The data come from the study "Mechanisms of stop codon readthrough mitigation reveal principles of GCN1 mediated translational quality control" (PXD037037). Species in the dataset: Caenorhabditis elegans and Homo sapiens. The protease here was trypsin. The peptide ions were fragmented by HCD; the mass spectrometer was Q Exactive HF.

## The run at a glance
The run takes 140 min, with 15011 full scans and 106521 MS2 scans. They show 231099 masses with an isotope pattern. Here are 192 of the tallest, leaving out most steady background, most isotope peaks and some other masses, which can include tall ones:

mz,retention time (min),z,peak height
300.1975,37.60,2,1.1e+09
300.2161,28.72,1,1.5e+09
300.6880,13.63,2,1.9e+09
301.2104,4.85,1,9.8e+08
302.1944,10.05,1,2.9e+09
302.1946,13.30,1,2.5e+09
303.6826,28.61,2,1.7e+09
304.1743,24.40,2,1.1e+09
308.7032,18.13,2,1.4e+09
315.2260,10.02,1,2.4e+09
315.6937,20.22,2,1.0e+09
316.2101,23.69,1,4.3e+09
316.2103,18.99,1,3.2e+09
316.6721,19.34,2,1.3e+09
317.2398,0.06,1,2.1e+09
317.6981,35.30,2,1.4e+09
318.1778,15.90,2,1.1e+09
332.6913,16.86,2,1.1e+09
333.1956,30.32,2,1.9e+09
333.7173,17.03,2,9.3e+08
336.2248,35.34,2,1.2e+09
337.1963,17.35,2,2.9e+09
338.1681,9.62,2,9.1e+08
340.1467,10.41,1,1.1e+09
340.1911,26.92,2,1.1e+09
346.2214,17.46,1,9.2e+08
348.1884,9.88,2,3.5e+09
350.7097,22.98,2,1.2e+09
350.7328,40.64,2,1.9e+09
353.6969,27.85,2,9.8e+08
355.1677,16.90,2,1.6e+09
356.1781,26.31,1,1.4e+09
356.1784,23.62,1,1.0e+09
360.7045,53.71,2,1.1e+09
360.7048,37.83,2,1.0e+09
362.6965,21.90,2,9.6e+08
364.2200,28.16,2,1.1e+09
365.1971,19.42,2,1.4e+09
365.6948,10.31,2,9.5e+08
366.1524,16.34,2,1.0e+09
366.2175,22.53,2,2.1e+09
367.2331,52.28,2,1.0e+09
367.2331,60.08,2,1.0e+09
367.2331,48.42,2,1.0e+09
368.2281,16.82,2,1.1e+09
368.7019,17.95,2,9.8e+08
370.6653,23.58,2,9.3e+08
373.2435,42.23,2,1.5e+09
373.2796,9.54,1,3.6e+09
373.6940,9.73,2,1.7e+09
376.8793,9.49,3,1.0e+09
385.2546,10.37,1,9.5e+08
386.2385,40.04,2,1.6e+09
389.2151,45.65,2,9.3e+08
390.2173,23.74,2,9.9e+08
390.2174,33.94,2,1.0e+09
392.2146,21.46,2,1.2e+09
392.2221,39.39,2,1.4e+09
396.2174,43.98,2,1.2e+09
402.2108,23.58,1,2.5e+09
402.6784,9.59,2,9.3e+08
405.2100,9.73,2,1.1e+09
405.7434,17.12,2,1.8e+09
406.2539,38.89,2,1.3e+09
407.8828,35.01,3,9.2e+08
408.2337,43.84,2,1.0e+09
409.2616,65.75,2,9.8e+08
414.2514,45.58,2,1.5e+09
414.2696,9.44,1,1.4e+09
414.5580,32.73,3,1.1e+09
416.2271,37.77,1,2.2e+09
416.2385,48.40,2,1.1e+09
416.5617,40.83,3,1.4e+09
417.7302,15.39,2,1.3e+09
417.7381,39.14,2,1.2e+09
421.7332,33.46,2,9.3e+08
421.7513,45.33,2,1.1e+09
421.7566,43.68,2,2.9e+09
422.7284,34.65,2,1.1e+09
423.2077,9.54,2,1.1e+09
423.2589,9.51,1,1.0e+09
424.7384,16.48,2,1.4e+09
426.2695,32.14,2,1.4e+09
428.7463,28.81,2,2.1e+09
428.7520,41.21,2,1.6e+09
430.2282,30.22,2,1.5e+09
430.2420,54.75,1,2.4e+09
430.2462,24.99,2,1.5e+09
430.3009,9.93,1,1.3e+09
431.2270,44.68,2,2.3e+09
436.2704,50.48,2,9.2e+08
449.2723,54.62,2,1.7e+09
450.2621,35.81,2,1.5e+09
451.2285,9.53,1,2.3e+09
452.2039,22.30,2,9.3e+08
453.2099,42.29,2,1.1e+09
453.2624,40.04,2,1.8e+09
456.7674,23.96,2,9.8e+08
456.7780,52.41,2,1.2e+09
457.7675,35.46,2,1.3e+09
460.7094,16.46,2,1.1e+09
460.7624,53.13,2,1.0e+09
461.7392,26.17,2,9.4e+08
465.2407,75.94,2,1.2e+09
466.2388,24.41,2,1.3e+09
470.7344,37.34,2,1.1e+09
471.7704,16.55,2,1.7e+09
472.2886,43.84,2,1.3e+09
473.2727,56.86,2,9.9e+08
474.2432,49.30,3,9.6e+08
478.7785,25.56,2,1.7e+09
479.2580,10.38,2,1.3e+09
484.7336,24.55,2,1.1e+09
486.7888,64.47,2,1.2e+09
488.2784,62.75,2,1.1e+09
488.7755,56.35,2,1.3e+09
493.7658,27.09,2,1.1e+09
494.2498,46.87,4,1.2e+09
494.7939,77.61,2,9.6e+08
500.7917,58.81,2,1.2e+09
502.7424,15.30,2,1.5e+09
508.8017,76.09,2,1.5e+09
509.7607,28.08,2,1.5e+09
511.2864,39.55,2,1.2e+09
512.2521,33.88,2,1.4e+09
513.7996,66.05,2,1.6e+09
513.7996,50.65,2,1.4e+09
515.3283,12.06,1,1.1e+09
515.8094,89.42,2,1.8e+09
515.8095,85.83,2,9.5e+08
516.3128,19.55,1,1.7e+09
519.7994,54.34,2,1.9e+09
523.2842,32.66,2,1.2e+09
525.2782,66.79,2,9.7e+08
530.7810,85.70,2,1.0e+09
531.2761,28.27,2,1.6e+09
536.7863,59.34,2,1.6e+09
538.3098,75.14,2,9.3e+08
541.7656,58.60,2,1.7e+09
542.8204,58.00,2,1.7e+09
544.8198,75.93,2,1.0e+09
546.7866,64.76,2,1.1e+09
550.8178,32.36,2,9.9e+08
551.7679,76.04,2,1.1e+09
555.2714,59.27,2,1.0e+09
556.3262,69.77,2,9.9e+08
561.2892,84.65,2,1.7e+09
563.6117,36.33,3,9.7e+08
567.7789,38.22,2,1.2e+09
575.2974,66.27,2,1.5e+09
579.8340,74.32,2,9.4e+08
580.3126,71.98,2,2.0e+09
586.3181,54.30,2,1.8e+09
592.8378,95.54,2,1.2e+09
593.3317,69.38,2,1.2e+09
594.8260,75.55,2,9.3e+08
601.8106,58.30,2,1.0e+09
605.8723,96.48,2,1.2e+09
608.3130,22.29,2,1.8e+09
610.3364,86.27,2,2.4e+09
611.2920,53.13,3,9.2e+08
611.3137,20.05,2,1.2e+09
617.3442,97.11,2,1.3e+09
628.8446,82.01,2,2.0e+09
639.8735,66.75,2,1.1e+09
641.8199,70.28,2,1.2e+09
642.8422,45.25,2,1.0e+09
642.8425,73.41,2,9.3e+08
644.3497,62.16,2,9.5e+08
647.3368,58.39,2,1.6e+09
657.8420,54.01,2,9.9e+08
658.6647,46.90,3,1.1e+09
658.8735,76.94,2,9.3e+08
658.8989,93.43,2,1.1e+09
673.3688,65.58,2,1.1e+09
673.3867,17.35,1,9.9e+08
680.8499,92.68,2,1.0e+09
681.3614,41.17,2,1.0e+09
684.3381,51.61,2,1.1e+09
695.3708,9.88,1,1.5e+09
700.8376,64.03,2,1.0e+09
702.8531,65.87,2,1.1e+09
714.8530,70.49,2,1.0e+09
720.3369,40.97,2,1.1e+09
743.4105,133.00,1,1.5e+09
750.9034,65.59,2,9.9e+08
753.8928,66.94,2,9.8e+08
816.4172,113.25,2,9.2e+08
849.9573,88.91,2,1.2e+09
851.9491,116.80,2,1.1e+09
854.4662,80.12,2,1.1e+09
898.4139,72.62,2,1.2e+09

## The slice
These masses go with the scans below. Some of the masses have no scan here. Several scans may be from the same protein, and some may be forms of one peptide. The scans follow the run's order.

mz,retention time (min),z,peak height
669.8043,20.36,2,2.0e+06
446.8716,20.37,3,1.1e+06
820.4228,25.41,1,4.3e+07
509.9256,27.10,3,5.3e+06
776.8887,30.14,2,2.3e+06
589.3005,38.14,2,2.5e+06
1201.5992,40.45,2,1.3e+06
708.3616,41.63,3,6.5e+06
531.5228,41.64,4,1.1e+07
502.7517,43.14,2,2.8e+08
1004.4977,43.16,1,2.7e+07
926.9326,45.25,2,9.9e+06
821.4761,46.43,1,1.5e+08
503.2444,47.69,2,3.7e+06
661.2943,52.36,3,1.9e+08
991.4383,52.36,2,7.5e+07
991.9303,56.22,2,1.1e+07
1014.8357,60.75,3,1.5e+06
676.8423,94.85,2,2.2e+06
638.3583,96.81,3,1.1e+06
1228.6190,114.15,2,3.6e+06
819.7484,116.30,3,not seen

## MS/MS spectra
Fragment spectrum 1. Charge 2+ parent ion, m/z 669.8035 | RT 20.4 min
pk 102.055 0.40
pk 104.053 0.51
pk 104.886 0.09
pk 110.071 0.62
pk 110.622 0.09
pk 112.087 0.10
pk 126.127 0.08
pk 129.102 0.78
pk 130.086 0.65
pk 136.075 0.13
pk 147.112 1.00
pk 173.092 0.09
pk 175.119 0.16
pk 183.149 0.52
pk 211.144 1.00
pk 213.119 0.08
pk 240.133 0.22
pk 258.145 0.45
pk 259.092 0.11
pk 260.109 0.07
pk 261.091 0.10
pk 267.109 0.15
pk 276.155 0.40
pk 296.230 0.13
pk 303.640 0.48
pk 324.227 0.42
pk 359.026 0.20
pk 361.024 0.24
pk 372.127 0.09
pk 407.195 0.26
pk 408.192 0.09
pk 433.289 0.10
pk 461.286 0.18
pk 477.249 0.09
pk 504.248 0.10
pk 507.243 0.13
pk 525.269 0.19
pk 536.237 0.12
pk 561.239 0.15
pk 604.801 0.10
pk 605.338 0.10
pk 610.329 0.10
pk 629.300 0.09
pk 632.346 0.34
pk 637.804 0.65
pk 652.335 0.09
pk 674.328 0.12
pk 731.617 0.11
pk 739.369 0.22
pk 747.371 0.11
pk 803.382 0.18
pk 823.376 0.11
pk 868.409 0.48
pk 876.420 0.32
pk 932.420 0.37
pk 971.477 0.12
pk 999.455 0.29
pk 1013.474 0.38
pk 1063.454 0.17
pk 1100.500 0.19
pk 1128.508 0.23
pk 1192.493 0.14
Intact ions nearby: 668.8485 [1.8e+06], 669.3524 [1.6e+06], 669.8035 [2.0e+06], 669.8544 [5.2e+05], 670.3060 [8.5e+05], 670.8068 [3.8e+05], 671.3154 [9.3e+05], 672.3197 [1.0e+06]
Marked peaks:
147.11: y1
129.10: y1-H2O
637.80: parent-CH4SO++
130.09: y1-NH3
104.05: immonium M
258.15: y2-H2O
276.16: y2
102.06: immonium E
932.42: b7
999.46: b8-CH4SO
407.20: y3
739.37: b6-CH4SO
803.38: b6
1063.45: b8
561.24: b4
1192.49: b9
536.24: y4
674.33: b5
610.33: b5-CH4SO
112.09: immonium R-NH3
Putative IDs: {"RM(+15.99)QEIEEMEK": "99%"}

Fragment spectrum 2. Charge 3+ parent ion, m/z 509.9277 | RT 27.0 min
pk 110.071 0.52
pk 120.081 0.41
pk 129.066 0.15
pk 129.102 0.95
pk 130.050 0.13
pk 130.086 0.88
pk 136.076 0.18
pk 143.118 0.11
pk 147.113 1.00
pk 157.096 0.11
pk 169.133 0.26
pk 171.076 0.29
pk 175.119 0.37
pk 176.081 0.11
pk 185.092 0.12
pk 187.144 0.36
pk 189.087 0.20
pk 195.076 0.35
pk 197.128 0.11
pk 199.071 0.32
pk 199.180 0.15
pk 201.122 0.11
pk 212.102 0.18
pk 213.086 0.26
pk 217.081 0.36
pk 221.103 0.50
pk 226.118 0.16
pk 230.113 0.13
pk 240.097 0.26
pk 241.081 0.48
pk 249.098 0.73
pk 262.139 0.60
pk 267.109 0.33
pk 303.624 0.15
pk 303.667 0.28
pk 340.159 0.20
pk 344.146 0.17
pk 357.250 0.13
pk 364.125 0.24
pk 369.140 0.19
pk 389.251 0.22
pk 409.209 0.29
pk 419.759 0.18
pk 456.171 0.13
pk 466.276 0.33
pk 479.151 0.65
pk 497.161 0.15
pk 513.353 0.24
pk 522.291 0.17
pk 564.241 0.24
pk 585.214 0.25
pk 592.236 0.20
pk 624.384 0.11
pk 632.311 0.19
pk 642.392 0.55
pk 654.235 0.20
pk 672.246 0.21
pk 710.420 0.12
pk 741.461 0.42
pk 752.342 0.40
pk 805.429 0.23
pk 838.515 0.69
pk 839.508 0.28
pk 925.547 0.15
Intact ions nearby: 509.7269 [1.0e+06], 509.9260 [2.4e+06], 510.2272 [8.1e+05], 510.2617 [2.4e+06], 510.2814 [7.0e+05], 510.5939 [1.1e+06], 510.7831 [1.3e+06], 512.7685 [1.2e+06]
Marked peaks:
147.11: y1
129.10: y1-H2O
130.09: y1-NH3
838.52: y7
642.39: y5
241.08: b2-NH3
741.46: y6
240.10: b2-H2O
585.21: b5-H2O
513.35: y4
672.25: b6-H2O
369.14: b3-H2O
419.76: y7++
925.55: y8
357.25: y3
230.11: a2
456.17: b4-H2O
624.38: y5-H2O
Putative IDs: {"QEESESPVERPLK": "99%"}
Another precursor seems to contribute: EHDDIFDK (2+), giving y2 262.14, b2 267.11, y3 409.21, b4 497.16, y4 522.29, y6 752.34

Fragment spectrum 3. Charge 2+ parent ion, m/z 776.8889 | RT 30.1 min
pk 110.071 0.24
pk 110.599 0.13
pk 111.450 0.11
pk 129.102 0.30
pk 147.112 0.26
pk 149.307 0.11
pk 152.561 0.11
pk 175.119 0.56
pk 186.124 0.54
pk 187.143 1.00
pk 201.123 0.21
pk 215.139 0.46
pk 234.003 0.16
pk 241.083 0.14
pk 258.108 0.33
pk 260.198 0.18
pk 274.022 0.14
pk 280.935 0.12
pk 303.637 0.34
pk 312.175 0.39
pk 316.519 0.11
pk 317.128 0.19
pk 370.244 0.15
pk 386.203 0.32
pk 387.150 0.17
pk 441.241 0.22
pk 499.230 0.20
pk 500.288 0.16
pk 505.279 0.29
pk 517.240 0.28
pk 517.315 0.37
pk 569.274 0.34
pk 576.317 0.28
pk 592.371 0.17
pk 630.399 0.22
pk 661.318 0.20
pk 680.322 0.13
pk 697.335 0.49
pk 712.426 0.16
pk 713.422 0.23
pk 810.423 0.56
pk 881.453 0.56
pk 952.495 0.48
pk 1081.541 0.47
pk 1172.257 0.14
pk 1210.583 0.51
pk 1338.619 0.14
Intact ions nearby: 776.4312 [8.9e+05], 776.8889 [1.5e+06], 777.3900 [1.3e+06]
Marked peaks:
187.14: a2
175.12: y1
881.45: y7
810.42: y6
1210.58: y10
697.34: y5
952.50: y8
1081.54: y9
215.14: b2
312.18: y2
569.27: y4
258.11: int. QE
110.07: immonium H
441.24: y7++
661.32: y11-NH3++
387.15: int. QEE
1338.62: y11
680.32: y5-NH3
Putative IDs: {"TLQEEAAIQQEHR": "99%"}

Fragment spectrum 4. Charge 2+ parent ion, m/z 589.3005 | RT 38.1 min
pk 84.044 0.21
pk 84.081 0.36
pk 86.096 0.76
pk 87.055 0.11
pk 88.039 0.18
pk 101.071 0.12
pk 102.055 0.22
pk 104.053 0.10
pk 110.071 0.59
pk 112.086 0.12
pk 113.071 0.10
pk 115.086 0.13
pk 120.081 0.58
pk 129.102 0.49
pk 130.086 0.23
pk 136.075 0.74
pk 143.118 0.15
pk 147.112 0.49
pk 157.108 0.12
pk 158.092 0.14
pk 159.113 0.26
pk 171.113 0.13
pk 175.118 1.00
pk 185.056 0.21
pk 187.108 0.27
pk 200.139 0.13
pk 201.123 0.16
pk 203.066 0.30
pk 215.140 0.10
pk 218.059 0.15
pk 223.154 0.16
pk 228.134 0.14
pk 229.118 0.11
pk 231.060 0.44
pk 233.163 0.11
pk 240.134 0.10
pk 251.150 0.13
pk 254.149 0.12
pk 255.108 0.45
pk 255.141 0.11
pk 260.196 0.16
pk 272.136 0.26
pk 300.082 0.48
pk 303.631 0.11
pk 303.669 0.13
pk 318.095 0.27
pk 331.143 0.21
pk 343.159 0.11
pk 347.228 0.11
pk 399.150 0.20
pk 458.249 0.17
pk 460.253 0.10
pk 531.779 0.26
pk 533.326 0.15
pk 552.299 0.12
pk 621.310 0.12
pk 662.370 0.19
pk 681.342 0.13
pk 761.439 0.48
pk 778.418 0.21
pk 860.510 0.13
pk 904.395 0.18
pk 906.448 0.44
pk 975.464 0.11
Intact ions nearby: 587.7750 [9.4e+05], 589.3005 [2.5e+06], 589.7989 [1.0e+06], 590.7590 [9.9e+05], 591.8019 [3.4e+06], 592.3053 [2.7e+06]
Marked peaks:
86.10: immonium L/I
147.11: y1
129.10: y1-H2O
300.08: b3-H2O
761.44: y6
231.06: b2
84.08: immonium K-NH3
203.07: a2
318.10: b3
130.09: y1-NH3
102.06: immonium E
84.04: immonium E-H2O
399.15: b4-H2O
662.37: y5
88.04: a1
260.20: y2
533.33: y4
860.51: y7
347.23: y3
Putative IDs: {"DDSVVEK(+58.01)SLK": "75%"}

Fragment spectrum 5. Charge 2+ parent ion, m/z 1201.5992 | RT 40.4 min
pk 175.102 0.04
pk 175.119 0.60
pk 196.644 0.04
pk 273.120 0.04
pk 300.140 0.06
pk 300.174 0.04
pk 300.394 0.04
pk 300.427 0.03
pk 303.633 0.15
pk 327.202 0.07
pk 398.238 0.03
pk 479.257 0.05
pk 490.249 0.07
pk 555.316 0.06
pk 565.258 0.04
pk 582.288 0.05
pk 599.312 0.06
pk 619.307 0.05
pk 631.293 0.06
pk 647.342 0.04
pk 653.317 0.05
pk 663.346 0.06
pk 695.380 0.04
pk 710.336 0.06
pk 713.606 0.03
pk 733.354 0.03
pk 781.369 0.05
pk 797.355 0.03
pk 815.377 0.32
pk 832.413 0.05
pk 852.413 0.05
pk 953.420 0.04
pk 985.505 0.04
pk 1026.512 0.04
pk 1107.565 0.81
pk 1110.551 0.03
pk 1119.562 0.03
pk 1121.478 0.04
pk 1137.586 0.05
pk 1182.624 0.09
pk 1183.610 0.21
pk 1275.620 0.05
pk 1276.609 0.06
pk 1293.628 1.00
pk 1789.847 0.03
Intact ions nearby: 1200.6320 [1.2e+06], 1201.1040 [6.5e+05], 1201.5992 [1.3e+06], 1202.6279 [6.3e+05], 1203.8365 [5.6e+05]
Marked peaks: -
Putative IDs: unknown

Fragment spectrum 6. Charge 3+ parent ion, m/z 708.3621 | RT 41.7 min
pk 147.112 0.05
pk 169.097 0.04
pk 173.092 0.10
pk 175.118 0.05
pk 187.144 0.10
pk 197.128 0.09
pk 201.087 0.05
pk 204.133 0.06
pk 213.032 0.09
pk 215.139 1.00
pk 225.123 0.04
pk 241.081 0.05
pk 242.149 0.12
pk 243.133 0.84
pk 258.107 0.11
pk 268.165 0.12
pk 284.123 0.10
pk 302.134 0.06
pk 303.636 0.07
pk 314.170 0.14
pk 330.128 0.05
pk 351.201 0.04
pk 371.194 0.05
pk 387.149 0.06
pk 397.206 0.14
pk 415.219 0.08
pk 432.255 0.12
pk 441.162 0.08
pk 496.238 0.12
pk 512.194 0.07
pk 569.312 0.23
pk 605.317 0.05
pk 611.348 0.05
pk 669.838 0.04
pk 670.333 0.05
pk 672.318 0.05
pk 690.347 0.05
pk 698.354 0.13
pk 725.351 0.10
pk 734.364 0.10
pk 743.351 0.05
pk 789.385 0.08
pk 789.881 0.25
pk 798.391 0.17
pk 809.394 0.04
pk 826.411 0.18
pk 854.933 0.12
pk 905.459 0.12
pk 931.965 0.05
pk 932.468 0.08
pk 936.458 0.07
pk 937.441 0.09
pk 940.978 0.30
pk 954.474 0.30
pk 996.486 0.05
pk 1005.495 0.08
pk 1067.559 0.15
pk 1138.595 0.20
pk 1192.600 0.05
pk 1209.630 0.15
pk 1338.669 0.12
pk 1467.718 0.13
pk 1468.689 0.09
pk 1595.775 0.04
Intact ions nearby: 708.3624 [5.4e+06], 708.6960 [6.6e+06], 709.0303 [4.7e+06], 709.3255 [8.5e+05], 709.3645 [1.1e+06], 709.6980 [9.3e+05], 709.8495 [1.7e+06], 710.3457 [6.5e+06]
Marked peaks:
215.14: a2
243.13: b2
940.98: y16++
954.47: y7
789.88: y13-NH3++
569.31: y4
1138.60: y9
826.41: y6
798.39: y13++
1209.63: y10
1067.56: y8
314.17: b3
397.21: b4-H2O
698.35: y5
1467.72: y12
854.93: y14++
242.15: int. LQ
905.46: y15++
1338.67: y11
432.26: y3
258.11: int. QE
173.09: int. AT
734.36: y12++
725.35: y12-H2O++
284.12: int. EAT-H2O
937.44: y7-NH3
932.47: y16-NH3++
415.22: b4
1005.50: y17++
789.39: y13-H2O++
936.46: y7-H2O
387.15: int. QEE
302.13: int. EAT
147.11: y1
996.49: y17-H2O++
371.19: int. LQE
201.09: int. EA
931.97: y16-H2O++
605.32: y10++
330.13: int. EEA
1192.60: y10-NH3
669.84: y11++
225.12: b2-H2O
1595.78: y13
809.39: y6-NH3
Putative IDs: {"LEATLQEEAAIQQEHREK": "99%"}

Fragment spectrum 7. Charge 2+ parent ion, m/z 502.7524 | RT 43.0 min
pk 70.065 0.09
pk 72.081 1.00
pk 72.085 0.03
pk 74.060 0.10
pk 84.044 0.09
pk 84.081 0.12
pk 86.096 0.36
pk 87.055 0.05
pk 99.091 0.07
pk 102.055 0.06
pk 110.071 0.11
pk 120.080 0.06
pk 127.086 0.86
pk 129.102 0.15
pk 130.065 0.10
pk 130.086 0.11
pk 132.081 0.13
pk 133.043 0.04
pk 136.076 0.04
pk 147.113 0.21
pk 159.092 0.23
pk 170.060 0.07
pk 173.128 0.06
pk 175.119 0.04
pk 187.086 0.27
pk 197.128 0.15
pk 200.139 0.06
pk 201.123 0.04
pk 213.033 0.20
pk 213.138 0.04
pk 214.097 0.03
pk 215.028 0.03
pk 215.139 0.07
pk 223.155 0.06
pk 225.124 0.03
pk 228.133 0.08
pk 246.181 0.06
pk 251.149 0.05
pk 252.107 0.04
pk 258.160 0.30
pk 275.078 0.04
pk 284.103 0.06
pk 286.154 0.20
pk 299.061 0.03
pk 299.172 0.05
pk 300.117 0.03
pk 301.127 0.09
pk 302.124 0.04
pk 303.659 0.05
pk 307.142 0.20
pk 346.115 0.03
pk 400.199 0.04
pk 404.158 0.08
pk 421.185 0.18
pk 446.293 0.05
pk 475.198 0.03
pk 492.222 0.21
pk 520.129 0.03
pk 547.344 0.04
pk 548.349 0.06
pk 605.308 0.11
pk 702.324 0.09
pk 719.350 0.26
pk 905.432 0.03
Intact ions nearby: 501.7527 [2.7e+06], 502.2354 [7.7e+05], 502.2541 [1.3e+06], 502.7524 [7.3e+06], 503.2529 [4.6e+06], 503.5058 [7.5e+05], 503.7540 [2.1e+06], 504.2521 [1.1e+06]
Marked peaks:
72.08: immonium V
86.10: immonium L/I
258.16: a2
719.35: y6
159.09: immonium W
147.11: y1
492.22: y4
286.15: b2
307.14: y2
421.19: y3
129.10: y1-H2O
84.08: immonium K-NH3
605.31: y5
130.09: y1-NH3
702.32: y6-NH3
301.13: int. WN
228.13: int. NL
404.16: y3-NH3
200.14: int. NL-CO
299.17: int. NLA
87.06: immonium N
275.08: int. NC(+57.02)
400.20: b3
133.04: immonium C(cam)
346.12: int. ANC(+57.02)
905.43: y7
475.20: y4-NH3
Putative IDs: {"VWNLANC(+57.02)K": "99%"}

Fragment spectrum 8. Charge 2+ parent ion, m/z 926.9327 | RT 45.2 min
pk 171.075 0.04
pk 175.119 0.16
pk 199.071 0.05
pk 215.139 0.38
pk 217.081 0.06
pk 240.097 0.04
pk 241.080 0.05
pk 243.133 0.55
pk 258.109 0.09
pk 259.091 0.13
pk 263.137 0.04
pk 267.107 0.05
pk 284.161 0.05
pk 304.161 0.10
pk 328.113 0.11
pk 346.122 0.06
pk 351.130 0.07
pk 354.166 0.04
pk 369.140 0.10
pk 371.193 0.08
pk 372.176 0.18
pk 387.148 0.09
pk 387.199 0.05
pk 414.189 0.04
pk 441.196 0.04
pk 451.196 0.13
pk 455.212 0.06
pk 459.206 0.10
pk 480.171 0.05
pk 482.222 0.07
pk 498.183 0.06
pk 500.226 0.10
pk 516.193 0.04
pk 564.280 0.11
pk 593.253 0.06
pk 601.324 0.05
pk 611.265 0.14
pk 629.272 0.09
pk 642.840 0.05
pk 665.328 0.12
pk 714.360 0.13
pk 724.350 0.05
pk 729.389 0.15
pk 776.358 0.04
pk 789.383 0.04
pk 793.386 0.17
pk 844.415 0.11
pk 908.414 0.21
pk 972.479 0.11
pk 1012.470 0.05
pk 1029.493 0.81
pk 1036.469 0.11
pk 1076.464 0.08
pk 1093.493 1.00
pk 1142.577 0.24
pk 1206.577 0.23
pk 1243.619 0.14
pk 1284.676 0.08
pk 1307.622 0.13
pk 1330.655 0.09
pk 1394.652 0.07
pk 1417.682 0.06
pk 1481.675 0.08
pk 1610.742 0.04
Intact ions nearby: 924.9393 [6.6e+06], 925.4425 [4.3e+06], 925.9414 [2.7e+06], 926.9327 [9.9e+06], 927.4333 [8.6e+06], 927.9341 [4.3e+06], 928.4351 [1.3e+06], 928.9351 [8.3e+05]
Marked peaks:
1093.49: y9
1029.49: y9-CH4SO
243.13: b2
215.14: a2
1142.58: y10-CH4SO
1206.58: y10
908.41: y7
372.18: b3
793.39: y6
175.12: y1
729.39: y6-CH4SO
1243.62: y11-CH4SO
1307.62: y11
259.09: int. EE
451.20: y3
665.33: y5
1036.47: y8
972.48: y8-CH4SO
844.42: y7-CH4SO
564.28: y4
328.11: int. EES-H2O
459.21: b4
304.16: y2
1330.66: y12-CH4SO
629.27: b6-H2O
1481.68: y13
1076.46: y9-NH3
1394.65: y12
346.12: int. EES
217.08: int. ES
1417.68: y13-CH4SO
199.07: int. ES-H2O
387.20: y3-CH4SO
241.08: int. EE-H2O
441.20: b4-H2O
776.36: y6-NH3
1610.74: y14
354.17: b3-H2O
Putative IDs: {"LEESSTIGQDQTLM(+15.99)ER": "99%"}

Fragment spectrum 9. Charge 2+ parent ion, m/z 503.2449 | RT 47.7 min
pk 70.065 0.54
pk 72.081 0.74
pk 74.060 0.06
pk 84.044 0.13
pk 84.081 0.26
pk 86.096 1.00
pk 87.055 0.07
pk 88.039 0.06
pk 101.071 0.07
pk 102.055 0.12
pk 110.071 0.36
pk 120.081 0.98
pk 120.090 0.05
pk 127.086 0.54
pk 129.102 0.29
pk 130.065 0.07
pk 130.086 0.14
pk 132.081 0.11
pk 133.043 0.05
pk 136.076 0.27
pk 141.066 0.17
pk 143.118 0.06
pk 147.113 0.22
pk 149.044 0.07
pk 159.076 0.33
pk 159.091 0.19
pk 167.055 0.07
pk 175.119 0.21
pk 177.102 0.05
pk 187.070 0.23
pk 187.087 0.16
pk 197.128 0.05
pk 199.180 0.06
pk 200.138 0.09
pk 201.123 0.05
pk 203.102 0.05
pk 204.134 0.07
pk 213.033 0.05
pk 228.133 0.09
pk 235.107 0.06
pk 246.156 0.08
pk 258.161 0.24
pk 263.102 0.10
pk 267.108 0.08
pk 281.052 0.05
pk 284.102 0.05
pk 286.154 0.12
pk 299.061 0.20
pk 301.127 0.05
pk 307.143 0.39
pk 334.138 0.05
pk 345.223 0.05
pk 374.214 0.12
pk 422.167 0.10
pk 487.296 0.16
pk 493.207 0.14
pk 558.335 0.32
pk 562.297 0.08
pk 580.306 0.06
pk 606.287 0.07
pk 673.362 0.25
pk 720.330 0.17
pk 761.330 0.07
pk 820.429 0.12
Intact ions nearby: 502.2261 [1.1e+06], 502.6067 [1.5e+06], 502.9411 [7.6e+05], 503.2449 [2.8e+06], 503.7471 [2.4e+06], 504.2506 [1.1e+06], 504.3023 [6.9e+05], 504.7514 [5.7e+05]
Against scan 7, the neutral mass is about 0.98 Da heavier. The peaks in common include scan 7's b2, y1 and y2. Shifted by that mass: scan 7's y3 to 422.17, y4 to 493.21, y5 to 606.29, y6 to 720.33.
Marked peaks:
86.10: immonium L/I
72.08: immonium V
307.14: y2
129.10: y1-H2O
84.08: immonium K-NH3
258.16: a2
147.11: y1
159.09: immonium W
720.33: y6
130.09: y1-NH3
493.21: y4
286.15: b2
422.17: y3
87.06: immonium N
606.29: y5
133.04: immonium C(cam)
Putative IDs: {"VWNLAN(+0.98)C(+57.02)K": "99%"}

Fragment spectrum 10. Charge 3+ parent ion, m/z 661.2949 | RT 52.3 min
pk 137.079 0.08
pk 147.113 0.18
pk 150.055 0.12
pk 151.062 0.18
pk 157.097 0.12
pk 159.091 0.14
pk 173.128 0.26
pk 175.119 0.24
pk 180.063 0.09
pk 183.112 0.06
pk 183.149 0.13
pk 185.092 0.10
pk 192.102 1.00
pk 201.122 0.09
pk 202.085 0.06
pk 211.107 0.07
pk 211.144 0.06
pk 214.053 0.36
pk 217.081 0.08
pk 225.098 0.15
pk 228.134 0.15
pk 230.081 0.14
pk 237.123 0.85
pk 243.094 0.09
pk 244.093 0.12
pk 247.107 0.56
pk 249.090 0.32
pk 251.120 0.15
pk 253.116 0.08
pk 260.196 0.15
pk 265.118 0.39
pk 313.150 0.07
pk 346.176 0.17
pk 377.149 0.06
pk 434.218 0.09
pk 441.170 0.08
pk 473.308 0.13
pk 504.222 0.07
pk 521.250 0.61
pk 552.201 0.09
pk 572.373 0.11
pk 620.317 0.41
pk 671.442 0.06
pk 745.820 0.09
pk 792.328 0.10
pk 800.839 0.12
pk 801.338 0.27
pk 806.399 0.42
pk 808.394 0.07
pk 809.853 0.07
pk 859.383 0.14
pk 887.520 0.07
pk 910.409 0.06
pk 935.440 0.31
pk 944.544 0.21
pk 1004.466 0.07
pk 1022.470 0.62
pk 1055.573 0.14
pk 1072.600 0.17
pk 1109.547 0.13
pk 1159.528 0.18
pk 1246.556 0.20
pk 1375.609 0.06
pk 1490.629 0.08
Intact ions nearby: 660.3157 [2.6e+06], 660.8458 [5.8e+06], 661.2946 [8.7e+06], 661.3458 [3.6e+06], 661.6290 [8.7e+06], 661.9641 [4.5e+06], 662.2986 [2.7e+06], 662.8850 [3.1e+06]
Marked peaks:
237.12: a2
1022.47: y8
521.25: y4
247.11: b2-H2O
806.40: y6
620.32: y5
265.12: b2
935.44: y7
801.34: y13-NH3++
173.13: int. TV-CO
175.12: y1
1246.56: y10
1159.53: y9
346.18: b3-H2O
228.13: int. VQ
225.10: int. SH
859.38: y14++
159.09: immonium W
800.84: y13-H2O++
244.09: int. QD
434.22: y3
745.82: y12++
201.12: int. TV
1490.63: y12
441.17: int. ESHS
217.08: int. ES
504.22: y4-NH3
1004.47: y8-H2O
809.85: y13++
1375.61: y11
183.11: int. TV-H2O
Putative IDs: {"YTVQDESHSEWVSC(+57.02)VR": "99%"}

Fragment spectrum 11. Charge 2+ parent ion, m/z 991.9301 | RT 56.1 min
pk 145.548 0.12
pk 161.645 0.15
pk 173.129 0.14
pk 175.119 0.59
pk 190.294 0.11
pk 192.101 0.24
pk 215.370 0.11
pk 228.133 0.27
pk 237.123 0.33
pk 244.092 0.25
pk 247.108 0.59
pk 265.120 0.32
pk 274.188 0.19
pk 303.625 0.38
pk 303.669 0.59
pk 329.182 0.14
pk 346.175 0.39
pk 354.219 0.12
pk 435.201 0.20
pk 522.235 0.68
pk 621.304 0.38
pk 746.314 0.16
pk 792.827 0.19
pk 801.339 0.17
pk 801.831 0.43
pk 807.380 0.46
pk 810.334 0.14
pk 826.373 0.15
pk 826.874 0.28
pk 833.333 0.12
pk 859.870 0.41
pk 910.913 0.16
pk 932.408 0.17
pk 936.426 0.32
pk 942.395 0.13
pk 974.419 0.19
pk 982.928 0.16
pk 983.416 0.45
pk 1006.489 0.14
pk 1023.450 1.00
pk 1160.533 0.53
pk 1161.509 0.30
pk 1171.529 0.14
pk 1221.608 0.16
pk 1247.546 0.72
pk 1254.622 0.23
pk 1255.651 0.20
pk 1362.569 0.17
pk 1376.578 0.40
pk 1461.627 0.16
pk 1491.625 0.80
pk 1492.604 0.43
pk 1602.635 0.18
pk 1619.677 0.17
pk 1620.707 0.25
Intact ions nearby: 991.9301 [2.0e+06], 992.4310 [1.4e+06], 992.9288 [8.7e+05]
Marked peaks: -
Putative IDs: unknown

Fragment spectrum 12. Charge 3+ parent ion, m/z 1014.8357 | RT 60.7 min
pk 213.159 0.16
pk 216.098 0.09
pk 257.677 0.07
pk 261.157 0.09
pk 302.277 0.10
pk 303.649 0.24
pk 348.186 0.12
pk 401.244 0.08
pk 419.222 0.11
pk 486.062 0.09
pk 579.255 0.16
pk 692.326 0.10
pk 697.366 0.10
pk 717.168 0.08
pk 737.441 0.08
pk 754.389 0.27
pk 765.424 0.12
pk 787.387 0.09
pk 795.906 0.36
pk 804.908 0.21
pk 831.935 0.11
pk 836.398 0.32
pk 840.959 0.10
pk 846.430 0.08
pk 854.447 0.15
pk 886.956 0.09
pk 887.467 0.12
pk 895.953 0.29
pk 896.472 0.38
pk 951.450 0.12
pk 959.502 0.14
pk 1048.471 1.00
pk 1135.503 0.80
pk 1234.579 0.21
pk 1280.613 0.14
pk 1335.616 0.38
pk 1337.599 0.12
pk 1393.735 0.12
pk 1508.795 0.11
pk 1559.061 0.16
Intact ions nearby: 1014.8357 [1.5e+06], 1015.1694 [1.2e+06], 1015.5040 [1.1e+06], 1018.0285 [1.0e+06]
Marked peaks:
1048.47: y11
1135.50: y12
1335.62: y14
896.47: b16-NH3++
795.91: b14-H2O++
836.40: y9
895.95: b16-H2O++
754.39: b13++
804.91: b14++
1234.58: y13
579.26: y6
854.45: b15++
959.50: b8
1280.61: b11
765.42: b6
348.19: y4
1393.74: b12
419.22: y5
692.33: y7
697.37: b12++
216.10: int. TN
261.16: y3
401.24: b3
Putative IDs: {"LK(+58.01)TNHIGHTGYLNTVTVSPDGSLC(+57.02)ASGGK": "70%"}

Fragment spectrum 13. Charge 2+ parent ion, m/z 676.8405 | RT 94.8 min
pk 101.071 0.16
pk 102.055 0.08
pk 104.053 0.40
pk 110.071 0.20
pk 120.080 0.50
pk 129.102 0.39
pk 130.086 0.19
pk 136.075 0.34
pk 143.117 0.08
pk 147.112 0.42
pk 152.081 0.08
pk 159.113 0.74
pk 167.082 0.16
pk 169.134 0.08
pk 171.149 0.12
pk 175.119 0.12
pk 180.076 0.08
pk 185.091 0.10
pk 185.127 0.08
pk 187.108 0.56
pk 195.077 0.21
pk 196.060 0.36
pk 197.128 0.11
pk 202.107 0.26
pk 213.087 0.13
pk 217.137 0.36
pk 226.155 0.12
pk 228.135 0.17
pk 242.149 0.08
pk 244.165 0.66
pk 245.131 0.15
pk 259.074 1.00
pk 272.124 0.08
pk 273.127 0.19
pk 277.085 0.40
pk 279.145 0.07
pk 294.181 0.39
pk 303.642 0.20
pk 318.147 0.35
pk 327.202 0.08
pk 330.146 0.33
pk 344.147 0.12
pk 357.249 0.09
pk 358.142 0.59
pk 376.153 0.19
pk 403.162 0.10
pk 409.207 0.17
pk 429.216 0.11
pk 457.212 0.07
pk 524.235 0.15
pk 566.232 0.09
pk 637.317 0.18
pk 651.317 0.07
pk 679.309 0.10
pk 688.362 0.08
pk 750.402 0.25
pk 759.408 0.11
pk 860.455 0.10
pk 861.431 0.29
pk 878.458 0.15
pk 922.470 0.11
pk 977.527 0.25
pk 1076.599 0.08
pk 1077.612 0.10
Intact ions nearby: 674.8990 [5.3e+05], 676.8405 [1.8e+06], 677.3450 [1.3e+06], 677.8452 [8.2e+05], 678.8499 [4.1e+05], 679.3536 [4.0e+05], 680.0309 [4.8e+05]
Marked peaks:
259.07: b2-H2O
358.14: b3-H2O
120.08: immonium F
147.11: y1
277.09: b2
104.05: immonium M
294.18: y2
129.10: y1-H2O
861.43: y7-NH3
977.53: y8
750.40: y6
130.09: y1-NH3
376.15: b3
637.32: y5
228.14: int. VQ
409.21: y3
101.07: immonium Q
878.46: y7
524.24: y4
213.09: b2-CH4SO
344.15: int. LDD
860.46: y7-H2O
327.20: int. VVQ
1076.60: y9
242.15: int. QL
102.06: a1
457.21: b4-H2O
Putative IDs: {"EM(+15.99)VVQLLDDFK": "99%"}
Another precursor seems to contribute: SVMLYAAEMIPK (2+), giving b2 187.11, y2 244.17, b3 318.15, y3 357.25, y7 759.41, y8 922.47

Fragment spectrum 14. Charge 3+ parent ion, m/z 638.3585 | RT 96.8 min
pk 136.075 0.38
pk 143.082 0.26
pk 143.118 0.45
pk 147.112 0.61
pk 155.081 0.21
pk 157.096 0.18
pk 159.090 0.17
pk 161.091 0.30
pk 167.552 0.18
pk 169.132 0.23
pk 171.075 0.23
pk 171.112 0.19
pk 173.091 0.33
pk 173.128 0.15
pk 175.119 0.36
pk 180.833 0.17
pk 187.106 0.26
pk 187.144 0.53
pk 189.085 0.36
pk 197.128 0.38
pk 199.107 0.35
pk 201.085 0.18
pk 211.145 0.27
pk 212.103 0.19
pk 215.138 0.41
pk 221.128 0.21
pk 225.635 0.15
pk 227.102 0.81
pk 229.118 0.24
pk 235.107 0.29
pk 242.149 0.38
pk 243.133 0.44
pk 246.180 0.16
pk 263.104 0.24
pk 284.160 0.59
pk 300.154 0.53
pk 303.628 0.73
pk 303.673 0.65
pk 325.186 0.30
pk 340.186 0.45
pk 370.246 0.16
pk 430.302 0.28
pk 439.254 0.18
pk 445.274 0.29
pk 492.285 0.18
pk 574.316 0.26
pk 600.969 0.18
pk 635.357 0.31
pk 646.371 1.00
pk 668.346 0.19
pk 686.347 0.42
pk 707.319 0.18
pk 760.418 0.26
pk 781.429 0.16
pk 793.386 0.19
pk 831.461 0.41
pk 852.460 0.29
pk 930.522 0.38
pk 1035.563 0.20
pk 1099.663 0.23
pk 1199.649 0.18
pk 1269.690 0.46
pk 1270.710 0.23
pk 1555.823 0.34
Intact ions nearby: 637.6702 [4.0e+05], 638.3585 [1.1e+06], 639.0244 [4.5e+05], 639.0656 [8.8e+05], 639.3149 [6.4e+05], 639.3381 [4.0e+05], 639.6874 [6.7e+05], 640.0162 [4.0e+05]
Marked peaks:
147.11: y1
284.16: b3-H2O
1269.69: y11
340.19: int. LPE
831.46: y7
930.52: y8
189.09: b2
635.36: y11++
161.09: a2
445.27: y4
760.42: y6
574.32: y5
171.08: b2-H2O
439.25: int. PEIV
246.18: y2
Putative IDs: {"STLQTLPEIVAK(+58.01)EAQVK": "75%"}

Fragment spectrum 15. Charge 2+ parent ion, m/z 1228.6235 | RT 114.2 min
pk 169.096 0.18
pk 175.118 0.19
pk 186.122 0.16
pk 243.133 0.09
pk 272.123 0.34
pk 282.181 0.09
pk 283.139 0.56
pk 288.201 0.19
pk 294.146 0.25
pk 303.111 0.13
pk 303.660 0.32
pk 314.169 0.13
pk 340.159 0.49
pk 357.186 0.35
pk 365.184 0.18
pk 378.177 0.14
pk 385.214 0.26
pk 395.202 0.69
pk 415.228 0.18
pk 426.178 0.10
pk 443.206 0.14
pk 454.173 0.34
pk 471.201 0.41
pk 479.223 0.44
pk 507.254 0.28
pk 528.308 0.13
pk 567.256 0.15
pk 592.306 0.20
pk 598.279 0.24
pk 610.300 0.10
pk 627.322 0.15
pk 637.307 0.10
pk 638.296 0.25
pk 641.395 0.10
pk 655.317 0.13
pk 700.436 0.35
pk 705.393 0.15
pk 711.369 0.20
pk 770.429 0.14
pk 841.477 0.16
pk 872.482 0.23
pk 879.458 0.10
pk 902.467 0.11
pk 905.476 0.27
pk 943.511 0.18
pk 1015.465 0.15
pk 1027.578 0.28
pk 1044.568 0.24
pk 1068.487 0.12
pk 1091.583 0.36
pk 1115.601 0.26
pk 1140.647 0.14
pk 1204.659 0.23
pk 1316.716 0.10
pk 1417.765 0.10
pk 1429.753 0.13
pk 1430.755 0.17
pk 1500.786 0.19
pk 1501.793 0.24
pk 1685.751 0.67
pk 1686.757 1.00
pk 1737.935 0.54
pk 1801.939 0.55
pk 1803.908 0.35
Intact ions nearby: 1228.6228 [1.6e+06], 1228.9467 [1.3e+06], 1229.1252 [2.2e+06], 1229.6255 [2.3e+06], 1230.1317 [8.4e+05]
Marked peaks:
283.14: int. PAN
1801.94: y17
1737.94: y17-CH4SO
340.16: int. PANG
479.22: y4
471.20: int. PANGM
1091.58: y10
1027.58: y10-CH4SO
507.25: b6-NH3
905.48: y8
294.15: y2
638.30: b7-NH3
598.28: int. PTGENV
1204.66: y11
592.31: y5
415.23: y4-CH4SO
365.18: y3
841.48: y8-CH4SO
627.32: a7
705.39: y6
655.32: b7
528.31: y5-CH4SO
303.11: int. NGM
314.17: int. AEL
1417.77: y13
641.40: y6-CH4SO
637.31: b7-H2O
282.18: b3
Putative IDs: {"LAPANGMPTGENVISVAELINAM(+15.99)K": "90%"}

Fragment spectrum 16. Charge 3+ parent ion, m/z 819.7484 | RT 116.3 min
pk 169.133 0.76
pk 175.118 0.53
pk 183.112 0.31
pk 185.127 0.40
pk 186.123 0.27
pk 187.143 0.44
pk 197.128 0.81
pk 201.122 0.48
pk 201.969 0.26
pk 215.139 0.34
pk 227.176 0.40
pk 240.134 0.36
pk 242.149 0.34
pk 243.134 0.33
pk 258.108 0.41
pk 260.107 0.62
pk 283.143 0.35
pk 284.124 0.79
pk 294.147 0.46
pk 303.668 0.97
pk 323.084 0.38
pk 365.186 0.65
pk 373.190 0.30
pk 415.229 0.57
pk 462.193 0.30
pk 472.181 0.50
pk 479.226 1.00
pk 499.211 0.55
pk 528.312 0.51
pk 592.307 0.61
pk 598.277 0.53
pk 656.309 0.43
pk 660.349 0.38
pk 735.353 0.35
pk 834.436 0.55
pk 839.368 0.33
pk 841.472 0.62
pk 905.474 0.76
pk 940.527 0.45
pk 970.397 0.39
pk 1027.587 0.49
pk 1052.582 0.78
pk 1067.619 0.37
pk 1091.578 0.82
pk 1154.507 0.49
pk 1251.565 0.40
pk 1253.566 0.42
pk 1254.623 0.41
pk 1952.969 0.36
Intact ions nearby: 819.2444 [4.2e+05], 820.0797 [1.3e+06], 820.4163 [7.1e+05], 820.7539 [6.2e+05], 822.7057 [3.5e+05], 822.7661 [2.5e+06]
Against scan 15, the neutral mass is about 0.99 Da heavier. Recurring here: that scan's y2, y3, y4, y5, y8 and y10. Moved by the same mass: scan 15's b7 to 656.31.
Marked peaks:
479.23: y4
1091.58: y10
284.12: int. PAN(+0.98)
905.47: y8
365.19: y3
841.47: y8-CH4SO
592.31: y5
415.23: y4-CH4SO
499.21: int. PTGEN
834.44: y7
598.28: int. PTGENV
528.31: y5-CH4SO
472.18: int. PAN(+0.98)GM
1154.51: b12
294.15: y2
656.31: b7
1253.57: b13
185.13: b2
240.13: int. APA
735.35: b8-H2O
462.19: y4-NH3
Putative IDs: {"LAPAN(+0.98)GMPTGENVISVAELINAM(+15.99)K": "80%"}

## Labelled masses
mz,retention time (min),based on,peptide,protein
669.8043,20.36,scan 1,RM(+15.99)QEIEEMEK,SRPK1
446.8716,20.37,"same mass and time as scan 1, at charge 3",RM(+15.99)QEIEEMEK,SRPK1
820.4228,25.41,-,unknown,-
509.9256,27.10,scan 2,QEESESPVERPLK,SRPK1
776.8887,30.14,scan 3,TLQEEAAIQQEHR,LETM1
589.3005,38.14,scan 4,DDSVVEK(+58.01)SLK (uncertain),"LETM1, if the peptide is right"
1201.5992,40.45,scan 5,unknown,-
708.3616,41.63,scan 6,LEATLQEEAAIQQEHREK,LETM1
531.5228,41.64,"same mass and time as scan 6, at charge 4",LEATLQEEAAIQQEHREK,LETM1
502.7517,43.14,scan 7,VWNLANC(+57.02)K,RACK1
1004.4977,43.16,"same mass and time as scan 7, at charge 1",VWNLANC(+57.02)K,RACK1
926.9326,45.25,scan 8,LEESSTIGQDQTLM(+15.99)ER,SRPK1
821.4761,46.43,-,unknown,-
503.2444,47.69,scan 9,VWNLAN(+0.98)C(+57.02)K,RACK1
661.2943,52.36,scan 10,YTVQDESHSEWVSC(+57.02)VR,RACK1
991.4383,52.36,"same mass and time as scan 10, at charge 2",YTVQDESHSEWVSC(+57.02)VR,RACK1
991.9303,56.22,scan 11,unknown,-
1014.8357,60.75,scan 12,LK(+58.01)TNHIGHTGYLNTVTVSPDGSLC(+57.02)ASGGK (uncertain),"RACK1, if the peptide is right"
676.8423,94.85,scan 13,EM(+15.99)VVQLLDDFK,SRPK1
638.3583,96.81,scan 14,STLQTLPEIVAK(+58.01)EAQVK (uncertain),"LETM1, if the peptide is right"
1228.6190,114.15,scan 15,LAPANGMPTGENVISVAELINAM(+15.99)K,LETM1
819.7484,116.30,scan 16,LAPAN(+0.98)GMPTGENVISVAELINAM(+15.99)K (uncertain),"LETM1, if the peptide is right"

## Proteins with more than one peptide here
- Scans 1, 2, 8 and 13: 4 peptides of SRSF protein kinase 1 (SRPK1, Q96SB4, Homo sapiens). These scans cover residues 142-152, 285-294, 306-318 and 330-345 of its 655 residues.
- Scans 3, 6 and 15: 3 peptides of Mitochondrial proton/calcium exchanger protein (LETM1, O95202, Homo sapiens). These scans cover residues 466-483 and 635-658 of its 739 residues. Scans 4, 14 and 16 may belong here too.
- Scans 7, 9 and 10: 2 peptides of Small ribosomal subunit protein RACK1 (RACK1, P63244, Homo sapiens). These scans cover residues 140-155 and 176-183 of its 317 residues. Scan 12 may belong here too.